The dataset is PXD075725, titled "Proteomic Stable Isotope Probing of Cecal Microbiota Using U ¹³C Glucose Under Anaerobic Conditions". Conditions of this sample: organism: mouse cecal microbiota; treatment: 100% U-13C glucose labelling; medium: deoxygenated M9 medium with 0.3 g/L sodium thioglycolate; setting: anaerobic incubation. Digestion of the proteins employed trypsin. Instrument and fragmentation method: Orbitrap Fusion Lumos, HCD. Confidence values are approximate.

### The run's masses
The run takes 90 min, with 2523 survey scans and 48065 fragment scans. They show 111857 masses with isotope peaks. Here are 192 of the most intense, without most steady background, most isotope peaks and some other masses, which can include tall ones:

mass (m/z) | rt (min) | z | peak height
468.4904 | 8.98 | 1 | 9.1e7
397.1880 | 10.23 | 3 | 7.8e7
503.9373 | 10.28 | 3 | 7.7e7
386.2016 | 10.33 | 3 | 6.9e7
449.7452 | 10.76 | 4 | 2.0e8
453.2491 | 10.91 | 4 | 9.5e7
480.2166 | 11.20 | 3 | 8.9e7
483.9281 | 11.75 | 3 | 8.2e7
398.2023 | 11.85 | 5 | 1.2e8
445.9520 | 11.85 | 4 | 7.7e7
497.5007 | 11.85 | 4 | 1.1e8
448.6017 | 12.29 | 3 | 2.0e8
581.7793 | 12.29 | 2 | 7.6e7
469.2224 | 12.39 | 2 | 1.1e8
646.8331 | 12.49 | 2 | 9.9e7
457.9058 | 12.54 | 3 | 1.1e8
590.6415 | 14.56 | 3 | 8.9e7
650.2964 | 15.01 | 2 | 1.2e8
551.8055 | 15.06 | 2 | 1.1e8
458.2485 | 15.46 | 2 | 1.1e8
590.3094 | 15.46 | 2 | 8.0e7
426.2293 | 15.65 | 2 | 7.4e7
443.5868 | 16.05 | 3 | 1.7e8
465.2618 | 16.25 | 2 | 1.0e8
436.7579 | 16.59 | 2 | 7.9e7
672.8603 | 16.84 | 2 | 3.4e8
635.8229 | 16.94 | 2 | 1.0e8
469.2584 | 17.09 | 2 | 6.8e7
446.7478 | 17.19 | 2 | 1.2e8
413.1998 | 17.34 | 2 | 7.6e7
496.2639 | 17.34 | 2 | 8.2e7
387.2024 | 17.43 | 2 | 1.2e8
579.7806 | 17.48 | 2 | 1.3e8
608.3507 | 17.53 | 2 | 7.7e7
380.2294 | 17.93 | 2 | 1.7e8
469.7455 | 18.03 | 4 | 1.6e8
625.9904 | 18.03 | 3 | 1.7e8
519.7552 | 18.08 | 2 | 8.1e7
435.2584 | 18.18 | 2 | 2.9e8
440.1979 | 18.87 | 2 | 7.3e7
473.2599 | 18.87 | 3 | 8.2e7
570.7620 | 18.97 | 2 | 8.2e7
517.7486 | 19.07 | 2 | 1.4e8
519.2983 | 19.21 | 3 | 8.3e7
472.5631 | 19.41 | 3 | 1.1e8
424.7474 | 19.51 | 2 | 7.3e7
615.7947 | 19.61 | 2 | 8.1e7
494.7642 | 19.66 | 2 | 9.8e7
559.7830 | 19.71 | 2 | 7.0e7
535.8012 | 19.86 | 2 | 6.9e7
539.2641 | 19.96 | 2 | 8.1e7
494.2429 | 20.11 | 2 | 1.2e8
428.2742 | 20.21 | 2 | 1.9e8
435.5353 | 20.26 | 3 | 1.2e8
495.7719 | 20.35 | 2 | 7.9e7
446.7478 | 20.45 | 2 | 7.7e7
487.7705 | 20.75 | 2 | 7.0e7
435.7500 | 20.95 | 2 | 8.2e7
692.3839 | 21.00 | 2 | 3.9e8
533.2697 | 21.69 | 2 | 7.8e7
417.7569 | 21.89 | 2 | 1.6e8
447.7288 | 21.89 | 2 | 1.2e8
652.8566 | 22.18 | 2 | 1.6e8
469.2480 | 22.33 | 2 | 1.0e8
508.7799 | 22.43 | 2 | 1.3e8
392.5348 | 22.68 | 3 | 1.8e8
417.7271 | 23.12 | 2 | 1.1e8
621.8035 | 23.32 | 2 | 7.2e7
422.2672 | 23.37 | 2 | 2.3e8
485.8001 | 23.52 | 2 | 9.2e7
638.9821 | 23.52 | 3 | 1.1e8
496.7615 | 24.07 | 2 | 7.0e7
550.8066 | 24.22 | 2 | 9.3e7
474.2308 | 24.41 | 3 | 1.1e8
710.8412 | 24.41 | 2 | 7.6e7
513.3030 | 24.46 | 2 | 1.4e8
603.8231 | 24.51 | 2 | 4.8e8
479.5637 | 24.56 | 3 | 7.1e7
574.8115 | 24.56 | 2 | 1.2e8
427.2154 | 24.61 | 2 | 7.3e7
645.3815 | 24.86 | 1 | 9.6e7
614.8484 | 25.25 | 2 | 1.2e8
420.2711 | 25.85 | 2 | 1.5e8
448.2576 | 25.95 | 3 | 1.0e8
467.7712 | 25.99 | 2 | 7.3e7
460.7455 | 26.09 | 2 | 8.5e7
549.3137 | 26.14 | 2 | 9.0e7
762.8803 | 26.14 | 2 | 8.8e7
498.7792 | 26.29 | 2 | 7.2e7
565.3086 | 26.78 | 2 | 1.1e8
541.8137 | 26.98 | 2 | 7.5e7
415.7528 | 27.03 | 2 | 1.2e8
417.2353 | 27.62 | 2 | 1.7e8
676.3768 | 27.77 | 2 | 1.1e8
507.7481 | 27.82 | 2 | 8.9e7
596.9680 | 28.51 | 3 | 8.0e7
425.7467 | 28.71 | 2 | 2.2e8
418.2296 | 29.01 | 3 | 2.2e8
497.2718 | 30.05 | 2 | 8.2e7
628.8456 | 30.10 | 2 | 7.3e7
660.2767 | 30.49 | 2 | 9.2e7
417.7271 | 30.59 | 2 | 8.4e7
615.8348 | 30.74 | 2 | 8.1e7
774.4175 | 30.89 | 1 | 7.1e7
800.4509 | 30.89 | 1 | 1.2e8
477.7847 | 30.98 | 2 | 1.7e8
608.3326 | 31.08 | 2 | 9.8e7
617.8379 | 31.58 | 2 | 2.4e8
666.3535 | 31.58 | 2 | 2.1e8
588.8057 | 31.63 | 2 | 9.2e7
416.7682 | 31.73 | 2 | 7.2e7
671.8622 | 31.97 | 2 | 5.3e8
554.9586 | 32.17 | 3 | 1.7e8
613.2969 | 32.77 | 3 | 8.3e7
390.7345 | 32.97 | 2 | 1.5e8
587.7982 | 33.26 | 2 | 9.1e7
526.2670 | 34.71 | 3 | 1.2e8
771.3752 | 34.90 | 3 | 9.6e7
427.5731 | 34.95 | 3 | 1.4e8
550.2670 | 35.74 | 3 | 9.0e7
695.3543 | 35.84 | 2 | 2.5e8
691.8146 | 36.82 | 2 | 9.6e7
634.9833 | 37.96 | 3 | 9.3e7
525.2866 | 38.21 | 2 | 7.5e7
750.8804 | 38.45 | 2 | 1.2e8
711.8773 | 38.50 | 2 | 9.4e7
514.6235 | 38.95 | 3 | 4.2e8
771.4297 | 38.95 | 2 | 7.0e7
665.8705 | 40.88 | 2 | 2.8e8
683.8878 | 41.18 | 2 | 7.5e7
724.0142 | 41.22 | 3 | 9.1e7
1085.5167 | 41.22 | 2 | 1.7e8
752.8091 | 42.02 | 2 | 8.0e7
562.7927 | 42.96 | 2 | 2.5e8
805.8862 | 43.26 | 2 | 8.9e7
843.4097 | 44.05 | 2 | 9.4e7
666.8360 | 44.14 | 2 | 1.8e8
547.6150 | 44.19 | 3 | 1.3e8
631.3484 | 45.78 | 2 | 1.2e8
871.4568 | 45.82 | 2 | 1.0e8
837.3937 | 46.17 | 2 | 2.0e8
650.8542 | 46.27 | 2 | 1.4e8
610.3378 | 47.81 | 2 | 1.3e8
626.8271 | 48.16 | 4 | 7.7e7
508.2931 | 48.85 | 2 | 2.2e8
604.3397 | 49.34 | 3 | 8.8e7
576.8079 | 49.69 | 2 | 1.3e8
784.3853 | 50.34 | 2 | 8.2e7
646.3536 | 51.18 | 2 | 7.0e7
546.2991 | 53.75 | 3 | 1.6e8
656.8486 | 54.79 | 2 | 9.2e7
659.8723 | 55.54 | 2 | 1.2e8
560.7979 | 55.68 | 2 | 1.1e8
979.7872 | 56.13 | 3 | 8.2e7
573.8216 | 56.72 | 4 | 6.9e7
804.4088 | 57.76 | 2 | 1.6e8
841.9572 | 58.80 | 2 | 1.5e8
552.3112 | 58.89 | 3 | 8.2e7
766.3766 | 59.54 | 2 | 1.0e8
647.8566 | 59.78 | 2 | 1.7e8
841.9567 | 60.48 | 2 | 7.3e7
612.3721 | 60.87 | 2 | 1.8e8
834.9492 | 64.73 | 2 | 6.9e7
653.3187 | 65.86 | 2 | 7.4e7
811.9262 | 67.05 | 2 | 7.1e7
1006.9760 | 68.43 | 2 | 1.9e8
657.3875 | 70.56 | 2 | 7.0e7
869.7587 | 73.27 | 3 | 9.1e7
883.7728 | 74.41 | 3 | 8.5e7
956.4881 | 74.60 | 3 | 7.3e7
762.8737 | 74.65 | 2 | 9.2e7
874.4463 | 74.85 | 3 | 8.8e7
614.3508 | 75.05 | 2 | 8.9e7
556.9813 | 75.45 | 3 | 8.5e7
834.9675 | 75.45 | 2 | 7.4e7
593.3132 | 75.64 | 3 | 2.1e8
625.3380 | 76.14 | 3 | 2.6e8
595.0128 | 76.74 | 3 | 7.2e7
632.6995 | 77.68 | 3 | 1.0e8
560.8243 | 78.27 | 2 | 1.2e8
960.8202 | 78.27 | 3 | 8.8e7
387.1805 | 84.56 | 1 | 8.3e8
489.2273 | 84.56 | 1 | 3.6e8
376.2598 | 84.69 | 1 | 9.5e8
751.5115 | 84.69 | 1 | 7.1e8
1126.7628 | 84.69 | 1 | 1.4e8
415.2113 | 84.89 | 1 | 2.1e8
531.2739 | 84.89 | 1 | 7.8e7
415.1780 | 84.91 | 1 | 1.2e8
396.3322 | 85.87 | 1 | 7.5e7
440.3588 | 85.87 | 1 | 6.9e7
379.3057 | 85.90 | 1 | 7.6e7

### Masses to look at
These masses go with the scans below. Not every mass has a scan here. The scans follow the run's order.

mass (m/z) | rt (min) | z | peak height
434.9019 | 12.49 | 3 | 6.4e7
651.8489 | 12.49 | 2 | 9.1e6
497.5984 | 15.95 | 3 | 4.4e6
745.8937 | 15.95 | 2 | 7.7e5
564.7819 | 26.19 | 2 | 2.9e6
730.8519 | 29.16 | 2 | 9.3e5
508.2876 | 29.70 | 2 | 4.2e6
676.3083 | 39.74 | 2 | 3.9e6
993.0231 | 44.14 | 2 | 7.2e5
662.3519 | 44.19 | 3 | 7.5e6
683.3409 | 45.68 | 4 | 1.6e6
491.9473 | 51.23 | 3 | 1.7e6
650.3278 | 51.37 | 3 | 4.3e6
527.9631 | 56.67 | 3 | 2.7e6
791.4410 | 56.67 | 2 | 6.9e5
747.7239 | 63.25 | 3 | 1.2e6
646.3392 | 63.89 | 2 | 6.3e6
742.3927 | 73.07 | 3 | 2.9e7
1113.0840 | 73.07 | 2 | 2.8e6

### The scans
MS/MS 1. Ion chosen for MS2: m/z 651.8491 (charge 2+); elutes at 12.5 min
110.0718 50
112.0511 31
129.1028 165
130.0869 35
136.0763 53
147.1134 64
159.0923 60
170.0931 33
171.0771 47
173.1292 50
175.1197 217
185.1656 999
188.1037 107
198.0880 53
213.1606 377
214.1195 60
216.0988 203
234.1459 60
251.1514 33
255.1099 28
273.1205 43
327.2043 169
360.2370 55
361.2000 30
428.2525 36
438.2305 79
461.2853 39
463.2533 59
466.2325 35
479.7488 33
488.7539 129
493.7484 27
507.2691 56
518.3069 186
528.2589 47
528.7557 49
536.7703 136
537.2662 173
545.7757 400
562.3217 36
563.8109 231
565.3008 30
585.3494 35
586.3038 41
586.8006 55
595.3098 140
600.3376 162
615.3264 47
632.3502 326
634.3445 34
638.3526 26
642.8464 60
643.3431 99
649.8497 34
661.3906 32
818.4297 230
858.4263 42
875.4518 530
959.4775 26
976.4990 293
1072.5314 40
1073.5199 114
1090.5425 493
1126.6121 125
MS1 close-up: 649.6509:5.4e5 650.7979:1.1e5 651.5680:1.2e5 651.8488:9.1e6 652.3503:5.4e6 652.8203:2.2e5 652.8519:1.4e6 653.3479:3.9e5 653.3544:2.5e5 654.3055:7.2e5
Potential peptides:
1. LVNTGWNGTGKR [99%]
Annotation:
- immonium W, 159.0923
- y1, 175.1197
- a2, 185.1656
- int NT-CO, 188.1037
- int NT-H2O, 198.0880
- b2, 213.1606
- int VN, 214.1195
- int NT, 216.0988
- int NTG-H2O, 255.1099
- int NTG, 273.1205
- b3, 327.2043
- y3, 360.2370
- b4, 428.2525
- y8^2+, 438.2305
- y4, 461.2853
- y9-H2O^2+, 479.7488
- y9^2+, 488.7539
- y5, 518.3069
- y10-H2O^2+, 536.7703
- y10-NH3^2+, 537.2662
- y10^2+, 545.7757
- y11-H2O^2+, 586.3038
- y11-NH3^2+, 586.8006
- y11^2+, 595.3098
- y6-NH3, 615.3264
- y6, 632.3502
- precursor-H2O^2+, 642.8464
- precursor-NH3^2+, 643.3431
- y7, 818.4297
- y8-NH3, 858.4263
- y8, 875.4518
- y9-NH3, 959.4775
- y9, 976.4990
- y10-H2O, 1072.5314
- y10-NH3, 1073.5199
- y10, 1090.5425

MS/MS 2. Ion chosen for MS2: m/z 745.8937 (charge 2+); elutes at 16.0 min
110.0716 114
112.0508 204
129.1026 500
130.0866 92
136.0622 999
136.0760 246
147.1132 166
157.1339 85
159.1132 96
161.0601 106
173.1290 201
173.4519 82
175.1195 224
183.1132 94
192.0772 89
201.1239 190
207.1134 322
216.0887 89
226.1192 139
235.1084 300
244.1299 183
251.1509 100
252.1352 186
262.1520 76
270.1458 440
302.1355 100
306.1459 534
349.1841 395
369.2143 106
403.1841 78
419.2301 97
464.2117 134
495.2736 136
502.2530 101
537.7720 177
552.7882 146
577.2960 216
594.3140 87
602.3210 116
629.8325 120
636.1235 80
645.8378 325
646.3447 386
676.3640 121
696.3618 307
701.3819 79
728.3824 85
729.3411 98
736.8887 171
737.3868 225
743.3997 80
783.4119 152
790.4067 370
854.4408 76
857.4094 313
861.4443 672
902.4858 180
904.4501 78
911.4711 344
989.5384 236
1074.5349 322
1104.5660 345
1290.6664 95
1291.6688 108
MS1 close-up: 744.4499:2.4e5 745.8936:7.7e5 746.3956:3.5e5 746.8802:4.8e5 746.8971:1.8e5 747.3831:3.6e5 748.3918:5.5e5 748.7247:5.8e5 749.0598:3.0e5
Potential peptides:
1. VTSVDKANVIDSSR [75%]
2. VTSVDKANVLDSSR [20%]
Annotation (first sequence):
- a2, 173.1290
- y1, 175.1195
- b2-H2O, 183.1132
- b2, 201.1239
- int DK, 244.1299
- y2, 262.1520
- b3-H2O, 270.1458
- int SVD, 302.1355
- y3, 349.1841
- b4-H2O, 369.2143
- int TSVD, 403.1841
- y4, 464.2117
- y9^2+, 495.2736
- b5, 502.2530
- y10^2+, 552.7882
- y5, 577.2960
- y11^2+, 602.3210
- y12^2+, 645.8378
- y12^2+ 13C, 646.3447
- y6, 676.3640
- y13^2+, 696.3618
- b7, 701.3819
- precursor-H2O^2+, 736.8887
- precursor-NH3^2+, 737.3868
- y7, 790.4067
- y8, 861.4443
- y9, 989.5384
- y10, 1104.5660
- y12, 1290.6664
- y12 13C, 1291.6688

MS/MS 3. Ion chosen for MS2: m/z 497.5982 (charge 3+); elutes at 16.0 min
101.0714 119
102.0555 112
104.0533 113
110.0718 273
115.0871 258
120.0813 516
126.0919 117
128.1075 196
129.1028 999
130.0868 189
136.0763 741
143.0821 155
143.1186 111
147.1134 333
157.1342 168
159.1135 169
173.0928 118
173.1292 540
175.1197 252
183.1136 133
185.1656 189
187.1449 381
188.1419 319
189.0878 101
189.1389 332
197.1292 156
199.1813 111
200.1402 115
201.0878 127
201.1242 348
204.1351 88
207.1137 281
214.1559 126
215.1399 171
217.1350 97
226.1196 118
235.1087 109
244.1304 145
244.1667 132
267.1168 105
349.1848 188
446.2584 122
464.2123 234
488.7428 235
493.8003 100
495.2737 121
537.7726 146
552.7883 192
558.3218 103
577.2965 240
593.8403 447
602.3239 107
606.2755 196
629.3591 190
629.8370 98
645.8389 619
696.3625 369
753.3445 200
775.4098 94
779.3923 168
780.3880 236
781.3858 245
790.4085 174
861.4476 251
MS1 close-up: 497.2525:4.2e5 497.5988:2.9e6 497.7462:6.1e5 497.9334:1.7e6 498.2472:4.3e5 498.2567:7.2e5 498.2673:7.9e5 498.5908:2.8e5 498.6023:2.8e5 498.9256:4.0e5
Potential peptides:
1. VTSVDKANVIDSSR [75%]
2. VTSVDKANVLDSSR [20%]
Annotation (first sequence):
- a2, 173.1292
- y1, 175.1197
- b2-H2O, 183.1136
- b2, 201.1242
- y3, 349.1848
- y4, 464.2123
- y9^2+, 495.2737
- y10^2+, 552.7883
- y5, 577.2965
- y11^2+, 602.3239
- y12^2+, 645.8389
- y13^2+, 696.3625
- y7, 790.4085
- y8, 861.4476

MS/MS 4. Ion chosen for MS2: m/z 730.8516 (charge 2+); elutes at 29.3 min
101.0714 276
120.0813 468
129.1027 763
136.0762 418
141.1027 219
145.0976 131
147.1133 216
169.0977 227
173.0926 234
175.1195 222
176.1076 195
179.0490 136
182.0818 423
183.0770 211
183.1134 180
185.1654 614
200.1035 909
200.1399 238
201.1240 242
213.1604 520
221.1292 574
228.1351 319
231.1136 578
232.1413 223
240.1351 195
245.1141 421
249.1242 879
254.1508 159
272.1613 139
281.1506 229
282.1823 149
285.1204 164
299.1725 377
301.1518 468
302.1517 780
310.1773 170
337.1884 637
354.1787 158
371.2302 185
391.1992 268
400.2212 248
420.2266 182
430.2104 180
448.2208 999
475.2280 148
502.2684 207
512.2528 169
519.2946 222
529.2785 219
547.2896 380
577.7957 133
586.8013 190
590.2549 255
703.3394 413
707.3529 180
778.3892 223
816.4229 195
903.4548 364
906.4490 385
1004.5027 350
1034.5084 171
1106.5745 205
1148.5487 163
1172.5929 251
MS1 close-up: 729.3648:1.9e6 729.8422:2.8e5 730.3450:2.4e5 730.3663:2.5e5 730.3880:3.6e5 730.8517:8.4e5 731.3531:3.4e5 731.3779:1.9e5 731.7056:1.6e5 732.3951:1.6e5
Potential peptides: no peptide assigned
Part of the spectrum fits: LVVNGAGAAAISC(cam)TR [z=2] - y1 175.1195, b2 213.1604, y6 707.3529, y7 778.3892, y9 906.4490, y11 1034.5084, y12 1148.5487

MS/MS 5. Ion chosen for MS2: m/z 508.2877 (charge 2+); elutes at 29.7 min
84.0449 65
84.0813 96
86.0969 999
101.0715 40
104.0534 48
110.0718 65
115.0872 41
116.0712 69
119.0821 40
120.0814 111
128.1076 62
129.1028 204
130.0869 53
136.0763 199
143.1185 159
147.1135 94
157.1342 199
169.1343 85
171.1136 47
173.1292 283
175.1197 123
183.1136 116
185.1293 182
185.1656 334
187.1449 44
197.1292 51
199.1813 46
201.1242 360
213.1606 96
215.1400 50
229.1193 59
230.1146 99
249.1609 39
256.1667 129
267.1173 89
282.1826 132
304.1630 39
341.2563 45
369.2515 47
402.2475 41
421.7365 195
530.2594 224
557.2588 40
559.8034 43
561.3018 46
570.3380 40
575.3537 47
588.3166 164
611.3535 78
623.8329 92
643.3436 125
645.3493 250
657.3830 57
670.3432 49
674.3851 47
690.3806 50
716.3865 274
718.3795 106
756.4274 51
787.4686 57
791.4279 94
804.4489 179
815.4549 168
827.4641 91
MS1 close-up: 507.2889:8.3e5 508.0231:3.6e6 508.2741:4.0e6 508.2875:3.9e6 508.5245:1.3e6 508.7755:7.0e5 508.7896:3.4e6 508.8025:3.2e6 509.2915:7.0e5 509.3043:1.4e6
Potential peptides:
1. VTVAGWVQR [99%]
Annotation:
- immonium Q-NH3, 84.0449
- immonium Q, 101.0715
- a2, 173.1292
- y1, 175.1197
- b2-H2O, 183.1136
- b2, 201.1242
- b3-H2O, 282.1826
- y3, 402.2475
- y5, 645.3493
- y6, 716.3865
- y7, 815.4549

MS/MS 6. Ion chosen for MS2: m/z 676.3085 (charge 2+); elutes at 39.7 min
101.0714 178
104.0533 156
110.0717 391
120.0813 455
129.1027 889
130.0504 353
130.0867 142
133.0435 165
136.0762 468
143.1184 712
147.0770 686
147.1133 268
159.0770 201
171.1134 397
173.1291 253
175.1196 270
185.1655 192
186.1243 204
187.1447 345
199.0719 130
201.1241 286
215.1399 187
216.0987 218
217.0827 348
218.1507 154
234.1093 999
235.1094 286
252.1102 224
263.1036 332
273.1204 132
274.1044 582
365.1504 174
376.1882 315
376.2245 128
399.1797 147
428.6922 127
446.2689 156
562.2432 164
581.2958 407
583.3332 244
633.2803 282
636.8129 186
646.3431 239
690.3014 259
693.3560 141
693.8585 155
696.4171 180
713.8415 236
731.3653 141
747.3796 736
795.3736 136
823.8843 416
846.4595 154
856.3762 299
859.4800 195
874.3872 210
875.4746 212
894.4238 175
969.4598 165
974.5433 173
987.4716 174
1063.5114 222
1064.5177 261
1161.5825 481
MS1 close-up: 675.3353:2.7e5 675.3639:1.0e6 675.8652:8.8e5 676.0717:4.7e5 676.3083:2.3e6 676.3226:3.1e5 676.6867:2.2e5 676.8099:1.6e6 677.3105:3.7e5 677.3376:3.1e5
Potential peptides:
1. HNFYAGPSIMSQ [99%]
Annotation:
- immonium Q, 101.0714
- immonium M, 104.0533
- immonium H, 110.0717
- immonium F, 120.0813
- y1-NH3, 130.0504
- immonium Y, 136.0762
- y1, 147.0770
- y2-H2O, 216.0987
- y2-NH3, 217.0827
- y2, 234.1093
- b2, 252.1102
- y3, 365.1504
- b3, 399.1797
- b8-H2O^2+, 428.6922
- b4, 562.2432
- b5, 633.2803
- b6, 690.3014
- b8-H2O, 856.3762
- b8, 874.3872
- b9-H2O, 969.4598
- b9, 987.4716

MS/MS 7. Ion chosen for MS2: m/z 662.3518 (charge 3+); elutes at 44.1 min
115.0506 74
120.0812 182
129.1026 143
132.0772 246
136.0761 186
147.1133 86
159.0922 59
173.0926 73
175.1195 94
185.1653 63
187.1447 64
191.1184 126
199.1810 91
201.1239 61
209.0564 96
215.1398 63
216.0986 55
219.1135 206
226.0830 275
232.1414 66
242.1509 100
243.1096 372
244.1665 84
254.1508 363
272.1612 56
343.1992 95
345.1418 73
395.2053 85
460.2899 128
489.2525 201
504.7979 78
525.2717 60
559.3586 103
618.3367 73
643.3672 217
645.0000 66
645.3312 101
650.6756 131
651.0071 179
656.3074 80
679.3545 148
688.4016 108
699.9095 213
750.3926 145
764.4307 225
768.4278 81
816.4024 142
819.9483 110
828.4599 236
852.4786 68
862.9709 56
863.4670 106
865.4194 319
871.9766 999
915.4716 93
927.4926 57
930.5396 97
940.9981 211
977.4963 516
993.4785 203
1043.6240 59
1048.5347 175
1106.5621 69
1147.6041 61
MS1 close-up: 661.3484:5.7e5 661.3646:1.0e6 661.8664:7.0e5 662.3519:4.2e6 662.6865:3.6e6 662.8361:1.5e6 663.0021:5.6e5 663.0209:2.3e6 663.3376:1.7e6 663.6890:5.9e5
Potential peptides:
1. NQSQEINQLNKEVATLR [99%]
Annotation:
- y1, 175.1195
- b2-NH3, 226.0830
- b2, 243.1096
- int VAT-H2O, 254.1508
- int VAT, 272.1612
- int SQE, 345.1418
- y4, 460.2899
- y5, 559.3586
- y11^2+, 643.3672
- y6, 688.4016
- y12^2+, 699.9095
- y13^2+, 764.4307
- y14-NH3^2+, 819.9483
- y14^2+, 828.4599
- y15-H2O^2+, 862.9709
- y15-NH3^2+, 863.4670
- y15^2+, 871.9766
- y16-NH3^2+, 927.4926
- y8, 930.5396
- y9, 1043.6240
Probable second peptide in the scan: FALQDAGNIYGR [z=2] - b2 219.1135, y2 232.1414, y3 395.2053, y6 679.3545, y7 750.3926, y8 865.4194, y9 993.4785, y10 1106.5621

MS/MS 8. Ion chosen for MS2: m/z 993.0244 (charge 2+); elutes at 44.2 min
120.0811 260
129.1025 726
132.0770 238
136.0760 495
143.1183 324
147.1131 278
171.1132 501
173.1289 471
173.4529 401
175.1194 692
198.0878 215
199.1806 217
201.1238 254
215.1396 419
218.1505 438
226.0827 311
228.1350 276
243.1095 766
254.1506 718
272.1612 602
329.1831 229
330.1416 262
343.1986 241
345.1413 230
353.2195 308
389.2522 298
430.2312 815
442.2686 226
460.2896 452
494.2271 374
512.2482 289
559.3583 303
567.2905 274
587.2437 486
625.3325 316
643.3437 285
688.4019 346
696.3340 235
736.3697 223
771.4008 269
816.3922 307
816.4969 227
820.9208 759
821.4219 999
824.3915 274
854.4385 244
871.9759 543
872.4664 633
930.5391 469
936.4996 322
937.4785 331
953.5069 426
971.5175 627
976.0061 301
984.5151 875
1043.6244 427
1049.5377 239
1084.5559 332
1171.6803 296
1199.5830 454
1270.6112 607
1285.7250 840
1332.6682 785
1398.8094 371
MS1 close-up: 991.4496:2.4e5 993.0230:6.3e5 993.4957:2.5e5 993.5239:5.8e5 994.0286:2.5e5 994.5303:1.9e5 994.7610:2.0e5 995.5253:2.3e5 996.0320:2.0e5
The same neutral mass as scan 7, in a different charge state and at about the same time. Recurring here: scan 7's b2, y1, y4, y5, y6, y8, y9 and y15^2+.
Potential peptides:
1. NQSQEINQLNKEVATLR [99%]
Annotation:
- y1, 175.1194
- b2-NH3, 226.0827
- b2, 243.1095
- int VAT-H2O, 254.1506
- int VAT, 272.1612
- b3, 330.1416
- int SQE, 345.1413
- y3, 389.2522
- y4, 460.2896
- y5, 559.3583
- b5, 587.2437
- y6, 688.4019
- y7, 816.4969
- y15^2+, 871.9759
- y8, 930.5391
- precursor-NH3^2+, 984.5151
- y9, 1043.6244
- y10, 1171.6803
- y11, 1285.7250
- y12, 1398.8094

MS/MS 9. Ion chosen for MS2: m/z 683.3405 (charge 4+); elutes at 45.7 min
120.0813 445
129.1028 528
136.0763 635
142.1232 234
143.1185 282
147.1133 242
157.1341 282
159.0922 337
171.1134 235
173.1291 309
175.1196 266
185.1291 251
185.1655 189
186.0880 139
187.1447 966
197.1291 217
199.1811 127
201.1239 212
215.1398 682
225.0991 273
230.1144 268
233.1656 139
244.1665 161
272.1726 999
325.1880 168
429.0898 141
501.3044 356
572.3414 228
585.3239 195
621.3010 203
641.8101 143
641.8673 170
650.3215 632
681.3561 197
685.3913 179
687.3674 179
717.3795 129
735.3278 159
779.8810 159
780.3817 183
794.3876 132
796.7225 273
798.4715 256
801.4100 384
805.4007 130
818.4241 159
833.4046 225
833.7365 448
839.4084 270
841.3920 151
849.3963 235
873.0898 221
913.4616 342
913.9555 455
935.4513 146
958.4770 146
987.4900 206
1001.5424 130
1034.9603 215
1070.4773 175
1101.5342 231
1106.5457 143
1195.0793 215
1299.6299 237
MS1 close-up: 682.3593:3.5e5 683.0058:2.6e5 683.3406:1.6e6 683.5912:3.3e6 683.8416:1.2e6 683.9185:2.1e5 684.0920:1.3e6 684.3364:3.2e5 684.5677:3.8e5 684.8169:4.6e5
Potential peptides: none found

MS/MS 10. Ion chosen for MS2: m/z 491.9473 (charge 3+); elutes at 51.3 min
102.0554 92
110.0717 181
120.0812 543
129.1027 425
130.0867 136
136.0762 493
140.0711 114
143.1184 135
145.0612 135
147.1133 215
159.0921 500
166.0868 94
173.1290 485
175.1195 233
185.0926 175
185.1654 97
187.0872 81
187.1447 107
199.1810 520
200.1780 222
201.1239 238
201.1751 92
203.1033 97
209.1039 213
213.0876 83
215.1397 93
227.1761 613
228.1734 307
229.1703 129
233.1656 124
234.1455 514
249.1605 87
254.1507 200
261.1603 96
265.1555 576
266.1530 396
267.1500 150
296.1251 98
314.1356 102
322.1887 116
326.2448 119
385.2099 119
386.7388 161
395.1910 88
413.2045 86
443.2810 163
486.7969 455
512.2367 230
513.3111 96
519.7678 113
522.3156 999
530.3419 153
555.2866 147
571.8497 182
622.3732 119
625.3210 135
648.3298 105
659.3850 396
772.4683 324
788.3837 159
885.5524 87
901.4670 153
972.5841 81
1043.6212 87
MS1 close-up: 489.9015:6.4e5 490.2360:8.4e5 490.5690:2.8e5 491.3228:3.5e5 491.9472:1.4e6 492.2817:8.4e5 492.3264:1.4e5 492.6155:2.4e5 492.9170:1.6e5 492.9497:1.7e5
Potential peptides:
1. ETTVASLLEQVKR [99%]
Annotation:
- a1, 102.0554
- y1, 175.1195
- a2, 203.1033
- b2-H2O, 213.0876
- b3-H2O, 314.1356
- y6^2+, 386.7388
- b4-H2O, 413.2045
- y7^2+, 443.2810
- y8^2+, 486.7969
- y4-NH3, 513.3111
- y9^2+, 522.3156
- y4, 530.3419
- y10^2+, 571.8497
- y11^2+, 622.3732
- y5, 659.3850
- y6, 772.4683
- y7, 885.5524
- y8, 972.5841
- y9, 1043.6212

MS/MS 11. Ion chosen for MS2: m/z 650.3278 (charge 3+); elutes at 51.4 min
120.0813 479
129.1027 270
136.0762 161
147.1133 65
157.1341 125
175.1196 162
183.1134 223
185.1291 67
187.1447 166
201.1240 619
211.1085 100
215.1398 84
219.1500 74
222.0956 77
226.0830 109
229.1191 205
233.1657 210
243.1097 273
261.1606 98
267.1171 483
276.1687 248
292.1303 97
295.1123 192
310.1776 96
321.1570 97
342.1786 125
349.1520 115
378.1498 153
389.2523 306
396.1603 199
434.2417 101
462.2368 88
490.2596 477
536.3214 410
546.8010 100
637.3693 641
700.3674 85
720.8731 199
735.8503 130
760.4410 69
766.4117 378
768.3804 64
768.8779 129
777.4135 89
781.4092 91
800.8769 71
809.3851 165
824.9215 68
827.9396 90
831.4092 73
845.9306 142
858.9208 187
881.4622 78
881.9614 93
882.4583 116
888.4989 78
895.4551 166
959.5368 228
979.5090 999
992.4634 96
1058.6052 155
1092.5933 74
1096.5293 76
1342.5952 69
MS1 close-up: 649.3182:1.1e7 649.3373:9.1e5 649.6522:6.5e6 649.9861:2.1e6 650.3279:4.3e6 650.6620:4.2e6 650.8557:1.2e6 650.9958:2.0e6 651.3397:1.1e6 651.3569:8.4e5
Potential peptides:
1. MYTLGSGFIPSANHAGGLR [90%]
Annotation:
- immonium F, 120.0813
- immonium Y, 136.0762
- y1, 175.1196
- a2, 267.1171
- int SGF, 292.1303
- b2, 295.1123
- int GSGF, 349.1520
- b3-H2O, 378.1498
- b3, 396.1603
- y10^2+, 490.2596
- y11^2+, 546.8010
- y15^2+, 720.8731
- y16^2+, 777.4135
- y17^2+, 827.9396
- y9, 882.4583
- y10, 979.5090
- y11, 1092.5933
Probable second peptide in the scan: EVVFKDMSNEETFITR [z=3] - b2 229.1191, y2 276.1687, y3 389.2523, y4 536.3214, y5 637.3693, y6 766.4117, y7 895.4551, y9 1096.5293, y11 1342.5952

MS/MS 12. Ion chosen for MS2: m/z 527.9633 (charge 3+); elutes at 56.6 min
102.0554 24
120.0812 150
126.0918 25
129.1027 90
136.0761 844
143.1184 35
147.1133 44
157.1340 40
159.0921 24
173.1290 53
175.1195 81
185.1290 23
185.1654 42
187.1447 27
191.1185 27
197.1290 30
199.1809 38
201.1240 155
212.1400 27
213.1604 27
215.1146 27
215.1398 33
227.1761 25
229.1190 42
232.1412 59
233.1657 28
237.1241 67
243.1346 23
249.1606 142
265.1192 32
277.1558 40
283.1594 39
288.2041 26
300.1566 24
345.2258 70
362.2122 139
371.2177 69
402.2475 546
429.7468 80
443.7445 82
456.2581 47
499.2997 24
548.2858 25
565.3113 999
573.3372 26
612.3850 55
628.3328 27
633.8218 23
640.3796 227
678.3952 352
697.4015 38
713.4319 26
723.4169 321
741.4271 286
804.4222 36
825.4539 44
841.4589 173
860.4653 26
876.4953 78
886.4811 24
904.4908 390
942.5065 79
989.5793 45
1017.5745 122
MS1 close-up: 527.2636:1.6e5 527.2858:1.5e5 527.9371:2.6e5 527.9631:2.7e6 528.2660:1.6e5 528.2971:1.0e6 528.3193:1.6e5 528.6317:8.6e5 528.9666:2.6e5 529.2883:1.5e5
Potential peptides:
1. RGEIALTYIYGIGR [99%]
Annotation:
- immonium E, 102.0554
- immonium Y, 136.0761
- int IA-CO, 157.1340
- y1, 175.1195
- int IA, 185.1290
- int LT-CO, 187.1447
- int LT-H2O, 197.1290
- y2-NH3, 215.1146
- int LT, 215.1398
- y2, 232.1412
- int TY-CO, 237.1241
- int EI, 243.1346
- int YI-CO, 249.1606
- int TY, 265.1192
- int YI, 277.1558
- y5^2+, 283.1594
- int GEI, 300.1566
- y3, 345.2258
- b7-H2O^2+, 362.2122
- b7^2+, 371.2177
- y4, 402.2475
- b8-H2O^2+, 443.7445
- b4, 456.2581
- y5-NH3, 548.2858
- y5, 565.3113
- a6, 612.3850
- b6, 640.3796
- y6, 678.3952
- a7, 713.4319
- b7-H2O, 723.4169
- b7, 741.4271
- y7, 841.4589
- a8, 876.4953
- b8-H2O, 886.4811
- b8, 904.4908
- y8, 942.5065
- a9, 989.5793
- b9, 1017.5745

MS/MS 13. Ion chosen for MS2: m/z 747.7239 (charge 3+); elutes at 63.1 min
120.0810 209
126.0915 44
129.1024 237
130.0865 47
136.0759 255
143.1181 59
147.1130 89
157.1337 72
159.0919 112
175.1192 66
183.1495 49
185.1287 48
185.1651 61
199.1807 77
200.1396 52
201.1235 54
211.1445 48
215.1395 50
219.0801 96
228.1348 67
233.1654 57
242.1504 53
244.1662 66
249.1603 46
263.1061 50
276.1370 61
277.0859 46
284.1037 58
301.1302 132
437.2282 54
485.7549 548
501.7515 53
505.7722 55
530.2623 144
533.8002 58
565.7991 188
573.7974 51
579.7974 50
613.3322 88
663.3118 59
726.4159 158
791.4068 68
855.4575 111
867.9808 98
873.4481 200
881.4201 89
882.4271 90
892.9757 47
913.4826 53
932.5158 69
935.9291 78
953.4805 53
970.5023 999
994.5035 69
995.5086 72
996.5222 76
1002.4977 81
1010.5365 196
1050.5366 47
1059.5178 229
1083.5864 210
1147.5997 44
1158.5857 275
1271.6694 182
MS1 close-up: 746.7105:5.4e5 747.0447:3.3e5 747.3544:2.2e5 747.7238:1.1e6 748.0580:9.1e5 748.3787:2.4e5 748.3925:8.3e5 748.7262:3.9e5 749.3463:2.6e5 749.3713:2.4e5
Potential peptides:
1. LRDEVIEM(ox)GVLPPISEWNK [99%]
Annotation:
- y1-H2O, 129.1024
- y1-NH3, 130.0865
- y1, 147.1130
- immonium W, 159.0919
- int LP-CO, 183.1495
- int IS, 201.1235
- int LP, 211.1445
- int EM(ox), 277.0859
- int WN, 301.1302
- y7^2+, 437.2282
- y8^2+, 485.7549
- b8^2+, 501.7515
- b9^2+, 530.2623
- b10^2+, 579.7974
- b5, 613.3322
- y5, 663.3118
- b6, 726.4159
- b7, 855.4575
- y7, 873.4481
- y8-NH3, 953.4805
- y8, 970.5023
- b8, 1002.4977
- b9, 1059.5178
- y9, 1083.5864
- b10, 1158.5857
- b11, 1271.6694

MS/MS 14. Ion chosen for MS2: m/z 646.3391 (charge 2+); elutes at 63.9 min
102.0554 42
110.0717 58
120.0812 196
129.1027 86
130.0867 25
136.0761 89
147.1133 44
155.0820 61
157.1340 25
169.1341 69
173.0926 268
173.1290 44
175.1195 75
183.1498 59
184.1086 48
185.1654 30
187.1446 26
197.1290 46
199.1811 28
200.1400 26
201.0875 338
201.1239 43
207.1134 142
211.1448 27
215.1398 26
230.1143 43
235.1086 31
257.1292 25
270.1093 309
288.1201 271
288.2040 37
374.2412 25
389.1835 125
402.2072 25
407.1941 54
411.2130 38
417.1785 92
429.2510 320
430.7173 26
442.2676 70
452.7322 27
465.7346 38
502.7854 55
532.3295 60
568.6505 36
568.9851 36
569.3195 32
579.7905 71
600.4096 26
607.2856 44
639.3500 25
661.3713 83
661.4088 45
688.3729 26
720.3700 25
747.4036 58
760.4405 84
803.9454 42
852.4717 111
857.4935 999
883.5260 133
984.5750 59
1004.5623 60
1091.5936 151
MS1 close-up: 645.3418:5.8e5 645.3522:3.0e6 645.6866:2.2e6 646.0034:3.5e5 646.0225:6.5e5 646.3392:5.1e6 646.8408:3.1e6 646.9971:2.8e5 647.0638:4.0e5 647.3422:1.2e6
Potential peptides:
1. AESFPVEMIIR [99%]
Annotation:
- immonium E, 102.0554
- immonium F, 120.0812
- int PV-CO, 169.1341
- a2, 173.0926
- y1, 175.1195
- int PV, 197.1290
- b2, 201.0875
- int SF-CO, 207.1134
- int SF, 235.1086
- b3-H2O, 270.1093
- b3, 288.1201
- y2, 288.2040
- b4-H2O, 417.1785
- y7^2+, 429.2510
- y8^2+, 502.7854
- y4, 532.3295
- y5, 661.3713
- y6, 760.4405
- y7, 857.4935
- y8, 1004.5623
- y9, 1091.5936
Probable second peptide in the scan: AGTPLSDGHITPADILNIK [z=3] - y1 147.1133, b3 230.1143, y3 374.2412, y5 600.4096, y8 883.5260, y9 984.5750

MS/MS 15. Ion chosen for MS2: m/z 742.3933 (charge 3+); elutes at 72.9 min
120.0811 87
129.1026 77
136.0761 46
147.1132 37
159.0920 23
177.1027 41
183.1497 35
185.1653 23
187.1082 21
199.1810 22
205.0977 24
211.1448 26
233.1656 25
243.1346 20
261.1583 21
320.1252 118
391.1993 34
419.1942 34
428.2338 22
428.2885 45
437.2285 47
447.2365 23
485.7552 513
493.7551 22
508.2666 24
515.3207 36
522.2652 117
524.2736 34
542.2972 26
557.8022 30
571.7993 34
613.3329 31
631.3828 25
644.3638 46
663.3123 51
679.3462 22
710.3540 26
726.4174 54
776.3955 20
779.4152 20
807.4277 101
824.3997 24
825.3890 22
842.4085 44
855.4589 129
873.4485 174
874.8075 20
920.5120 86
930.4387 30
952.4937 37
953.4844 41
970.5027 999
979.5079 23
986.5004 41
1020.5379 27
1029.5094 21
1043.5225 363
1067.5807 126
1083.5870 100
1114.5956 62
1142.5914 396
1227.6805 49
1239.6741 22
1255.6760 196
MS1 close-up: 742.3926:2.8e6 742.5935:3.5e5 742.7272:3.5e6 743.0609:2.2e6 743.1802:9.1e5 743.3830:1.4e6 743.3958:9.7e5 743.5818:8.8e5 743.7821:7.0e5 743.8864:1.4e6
Against scan 13, this peptide measures about 15.99 Da lighter. Shared peaks include scan 13's b7, y1, y5, y7, y7^2+, y8, y8^2+ and y9. Shifted by that mass, divided by the ion's charge: that scan's b8 to 986.5004, b8^2+ to 493.7551, b9 to 1043.5225, b9^2+ to 522.2652, b10 to 1142.5914.
Potential peptides:
1. LRDEVIEMGVLPPISEWNK [99%]
Annotation:
- y1-H2O, 129.1026
- y1, 147.1132
- immonium W, 159.0920
- int LP-CO, 183.1497
- int LP, 211.1448
- int IE, 243.1346
- y2, 261.1583
- b7^2+, 428.2338
- y7^2+, 437.2285
- y3, 447.2365
- y8^2+, 485.7552
- b8^2+, 493.7551
- b9^2+, 522.2652
- int PPISE, 524.2736
- y9^2+, 542.2972
- b10^2+, 571.7993
- b5, 613.3329
- y5, 663.3123
- int PPISEW, 710.3540
- b6, 726.4174
- y6, 776.3955
- b7, 855.4589
- y7, 873.4485
- y8-H2O, 952.4937
- y8-NH3, 953.4844
- y8, 970.5027
- b8, 986.5004
- b9, 1043.5225
- y9, 1083.5870
- a10, 1114.5956
- b10, 1142.5914
- a11, 1227.6805
- y11, 1239.6741
- b11, 1255.6760

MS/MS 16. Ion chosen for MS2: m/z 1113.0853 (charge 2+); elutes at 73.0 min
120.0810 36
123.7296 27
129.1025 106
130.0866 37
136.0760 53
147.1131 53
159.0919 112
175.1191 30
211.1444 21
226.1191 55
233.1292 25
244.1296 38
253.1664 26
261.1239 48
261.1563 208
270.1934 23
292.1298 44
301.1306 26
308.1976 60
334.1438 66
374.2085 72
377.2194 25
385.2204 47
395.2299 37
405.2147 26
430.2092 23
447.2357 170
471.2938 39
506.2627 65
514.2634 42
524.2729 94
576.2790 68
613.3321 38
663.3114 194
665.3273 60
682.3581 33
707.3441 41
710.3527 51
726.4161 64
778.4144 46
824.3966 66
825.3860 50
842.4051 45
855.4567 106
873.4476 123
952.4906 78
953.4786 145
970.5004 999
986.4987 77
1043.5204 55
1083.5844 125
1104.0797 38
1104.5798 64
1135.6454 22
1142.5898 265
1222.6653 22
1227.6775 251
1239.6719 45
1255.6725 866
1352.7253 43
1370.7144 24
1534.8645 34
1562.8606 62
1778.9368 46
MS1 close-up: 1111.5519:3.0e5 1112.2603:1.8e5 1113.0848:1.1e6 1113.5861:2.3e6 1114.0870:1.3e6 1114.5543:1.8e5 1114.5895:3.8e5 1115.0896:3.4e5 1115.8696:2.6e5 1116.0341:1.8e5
Same neutral mass as scan 15, at another charge and at about the same time. Shared peaks include that scan's y1, y2, y3, y5, y7, y8, y9 and y11.
Potential peptides:
1. LRDEVIEMGVLPPISEWNK [99%]
Annotation:
- y1-H2O, 129.1025
- y1-NH3, 130.0866
- y1, 147.1131
- immonium W, 159.0919
- int LP, 211.1444
- y2-NH3, 244.1296
- b2-NH3, 253.1664
- y2, 261.1563
- b2, 270.1934
- int WN, 301.1306
- int LPP, 308.1976
- b3, 385.2204
- int PPIS, 395.2299
- y3-NH3, 430.2092
- y3, 447.2357
- b4, 514.2634
- int PPISE, 524.2729
- y4, 576.2790
- b5, 613.3321
- y5, 663.3114
- int PPISEW, 710.3527
- b6, 726.4161
- b7, 855.4567
- y7, 873.4476
- y8-H2O, 952.4906
- y8-NH3, 953.4786
- y8, 970.5004
- b8, 986.4987
- b9, 1043.5204
- y9, 1083.5844
- precursor-H2O^2+, 1104.0797
- precursor-NH3^2+, 1104.5798
- b10, 1142.5898
- a11, 1227.6775
- y11, 1239.6719
- b11, 1255.6725
- b12, 1352.7253
- y12, 1370.7144
- a14, 1534.8645
- b14, 1562.8606
- b16, 1778.9368

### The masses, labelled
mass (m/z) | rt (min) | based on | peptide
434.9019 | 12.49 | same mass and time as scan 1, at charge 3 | LVNTGWNGTGKR
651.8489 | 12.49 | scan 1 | LVNTGWNGTGKR
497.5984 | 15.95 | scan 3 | VTSVDKANVIDSSR (I or L uncertain)
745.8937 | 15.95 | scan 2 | VTSVDKANVIDSSR (I or L uncertain)
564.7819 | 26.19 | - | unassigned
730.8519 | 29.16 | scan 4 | unassigned
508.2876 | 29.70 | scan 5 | VTVAGWVQR
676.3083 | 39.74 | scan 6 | HNFYAGPSIMSQ
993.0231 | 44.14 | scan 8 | NQSQEINQLNKEVATLR
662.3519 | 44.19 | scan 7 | NQSQEINQLNKEVATLR
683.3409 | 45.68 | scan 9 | unassigned
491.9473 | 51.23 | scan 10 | ETTVASLLEQVKR
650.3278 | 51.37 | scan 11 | MYTLGSGFIPSANHAGGLR
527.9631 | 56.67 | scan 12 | RGEIALTYIYGIGR
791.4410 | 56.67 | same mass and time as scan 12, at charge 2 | RGEIALTYIYGIGR
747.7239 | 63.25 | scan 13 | LRDEVIEM(ox)GVLPPISEWNK
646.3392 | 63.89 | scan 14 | AESFPVEMIIR
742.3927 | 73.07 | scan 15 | LRDEVIEMGVLPPISEWNK
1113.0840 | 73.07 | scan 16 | LRDEVIEMGVLPPISEWNK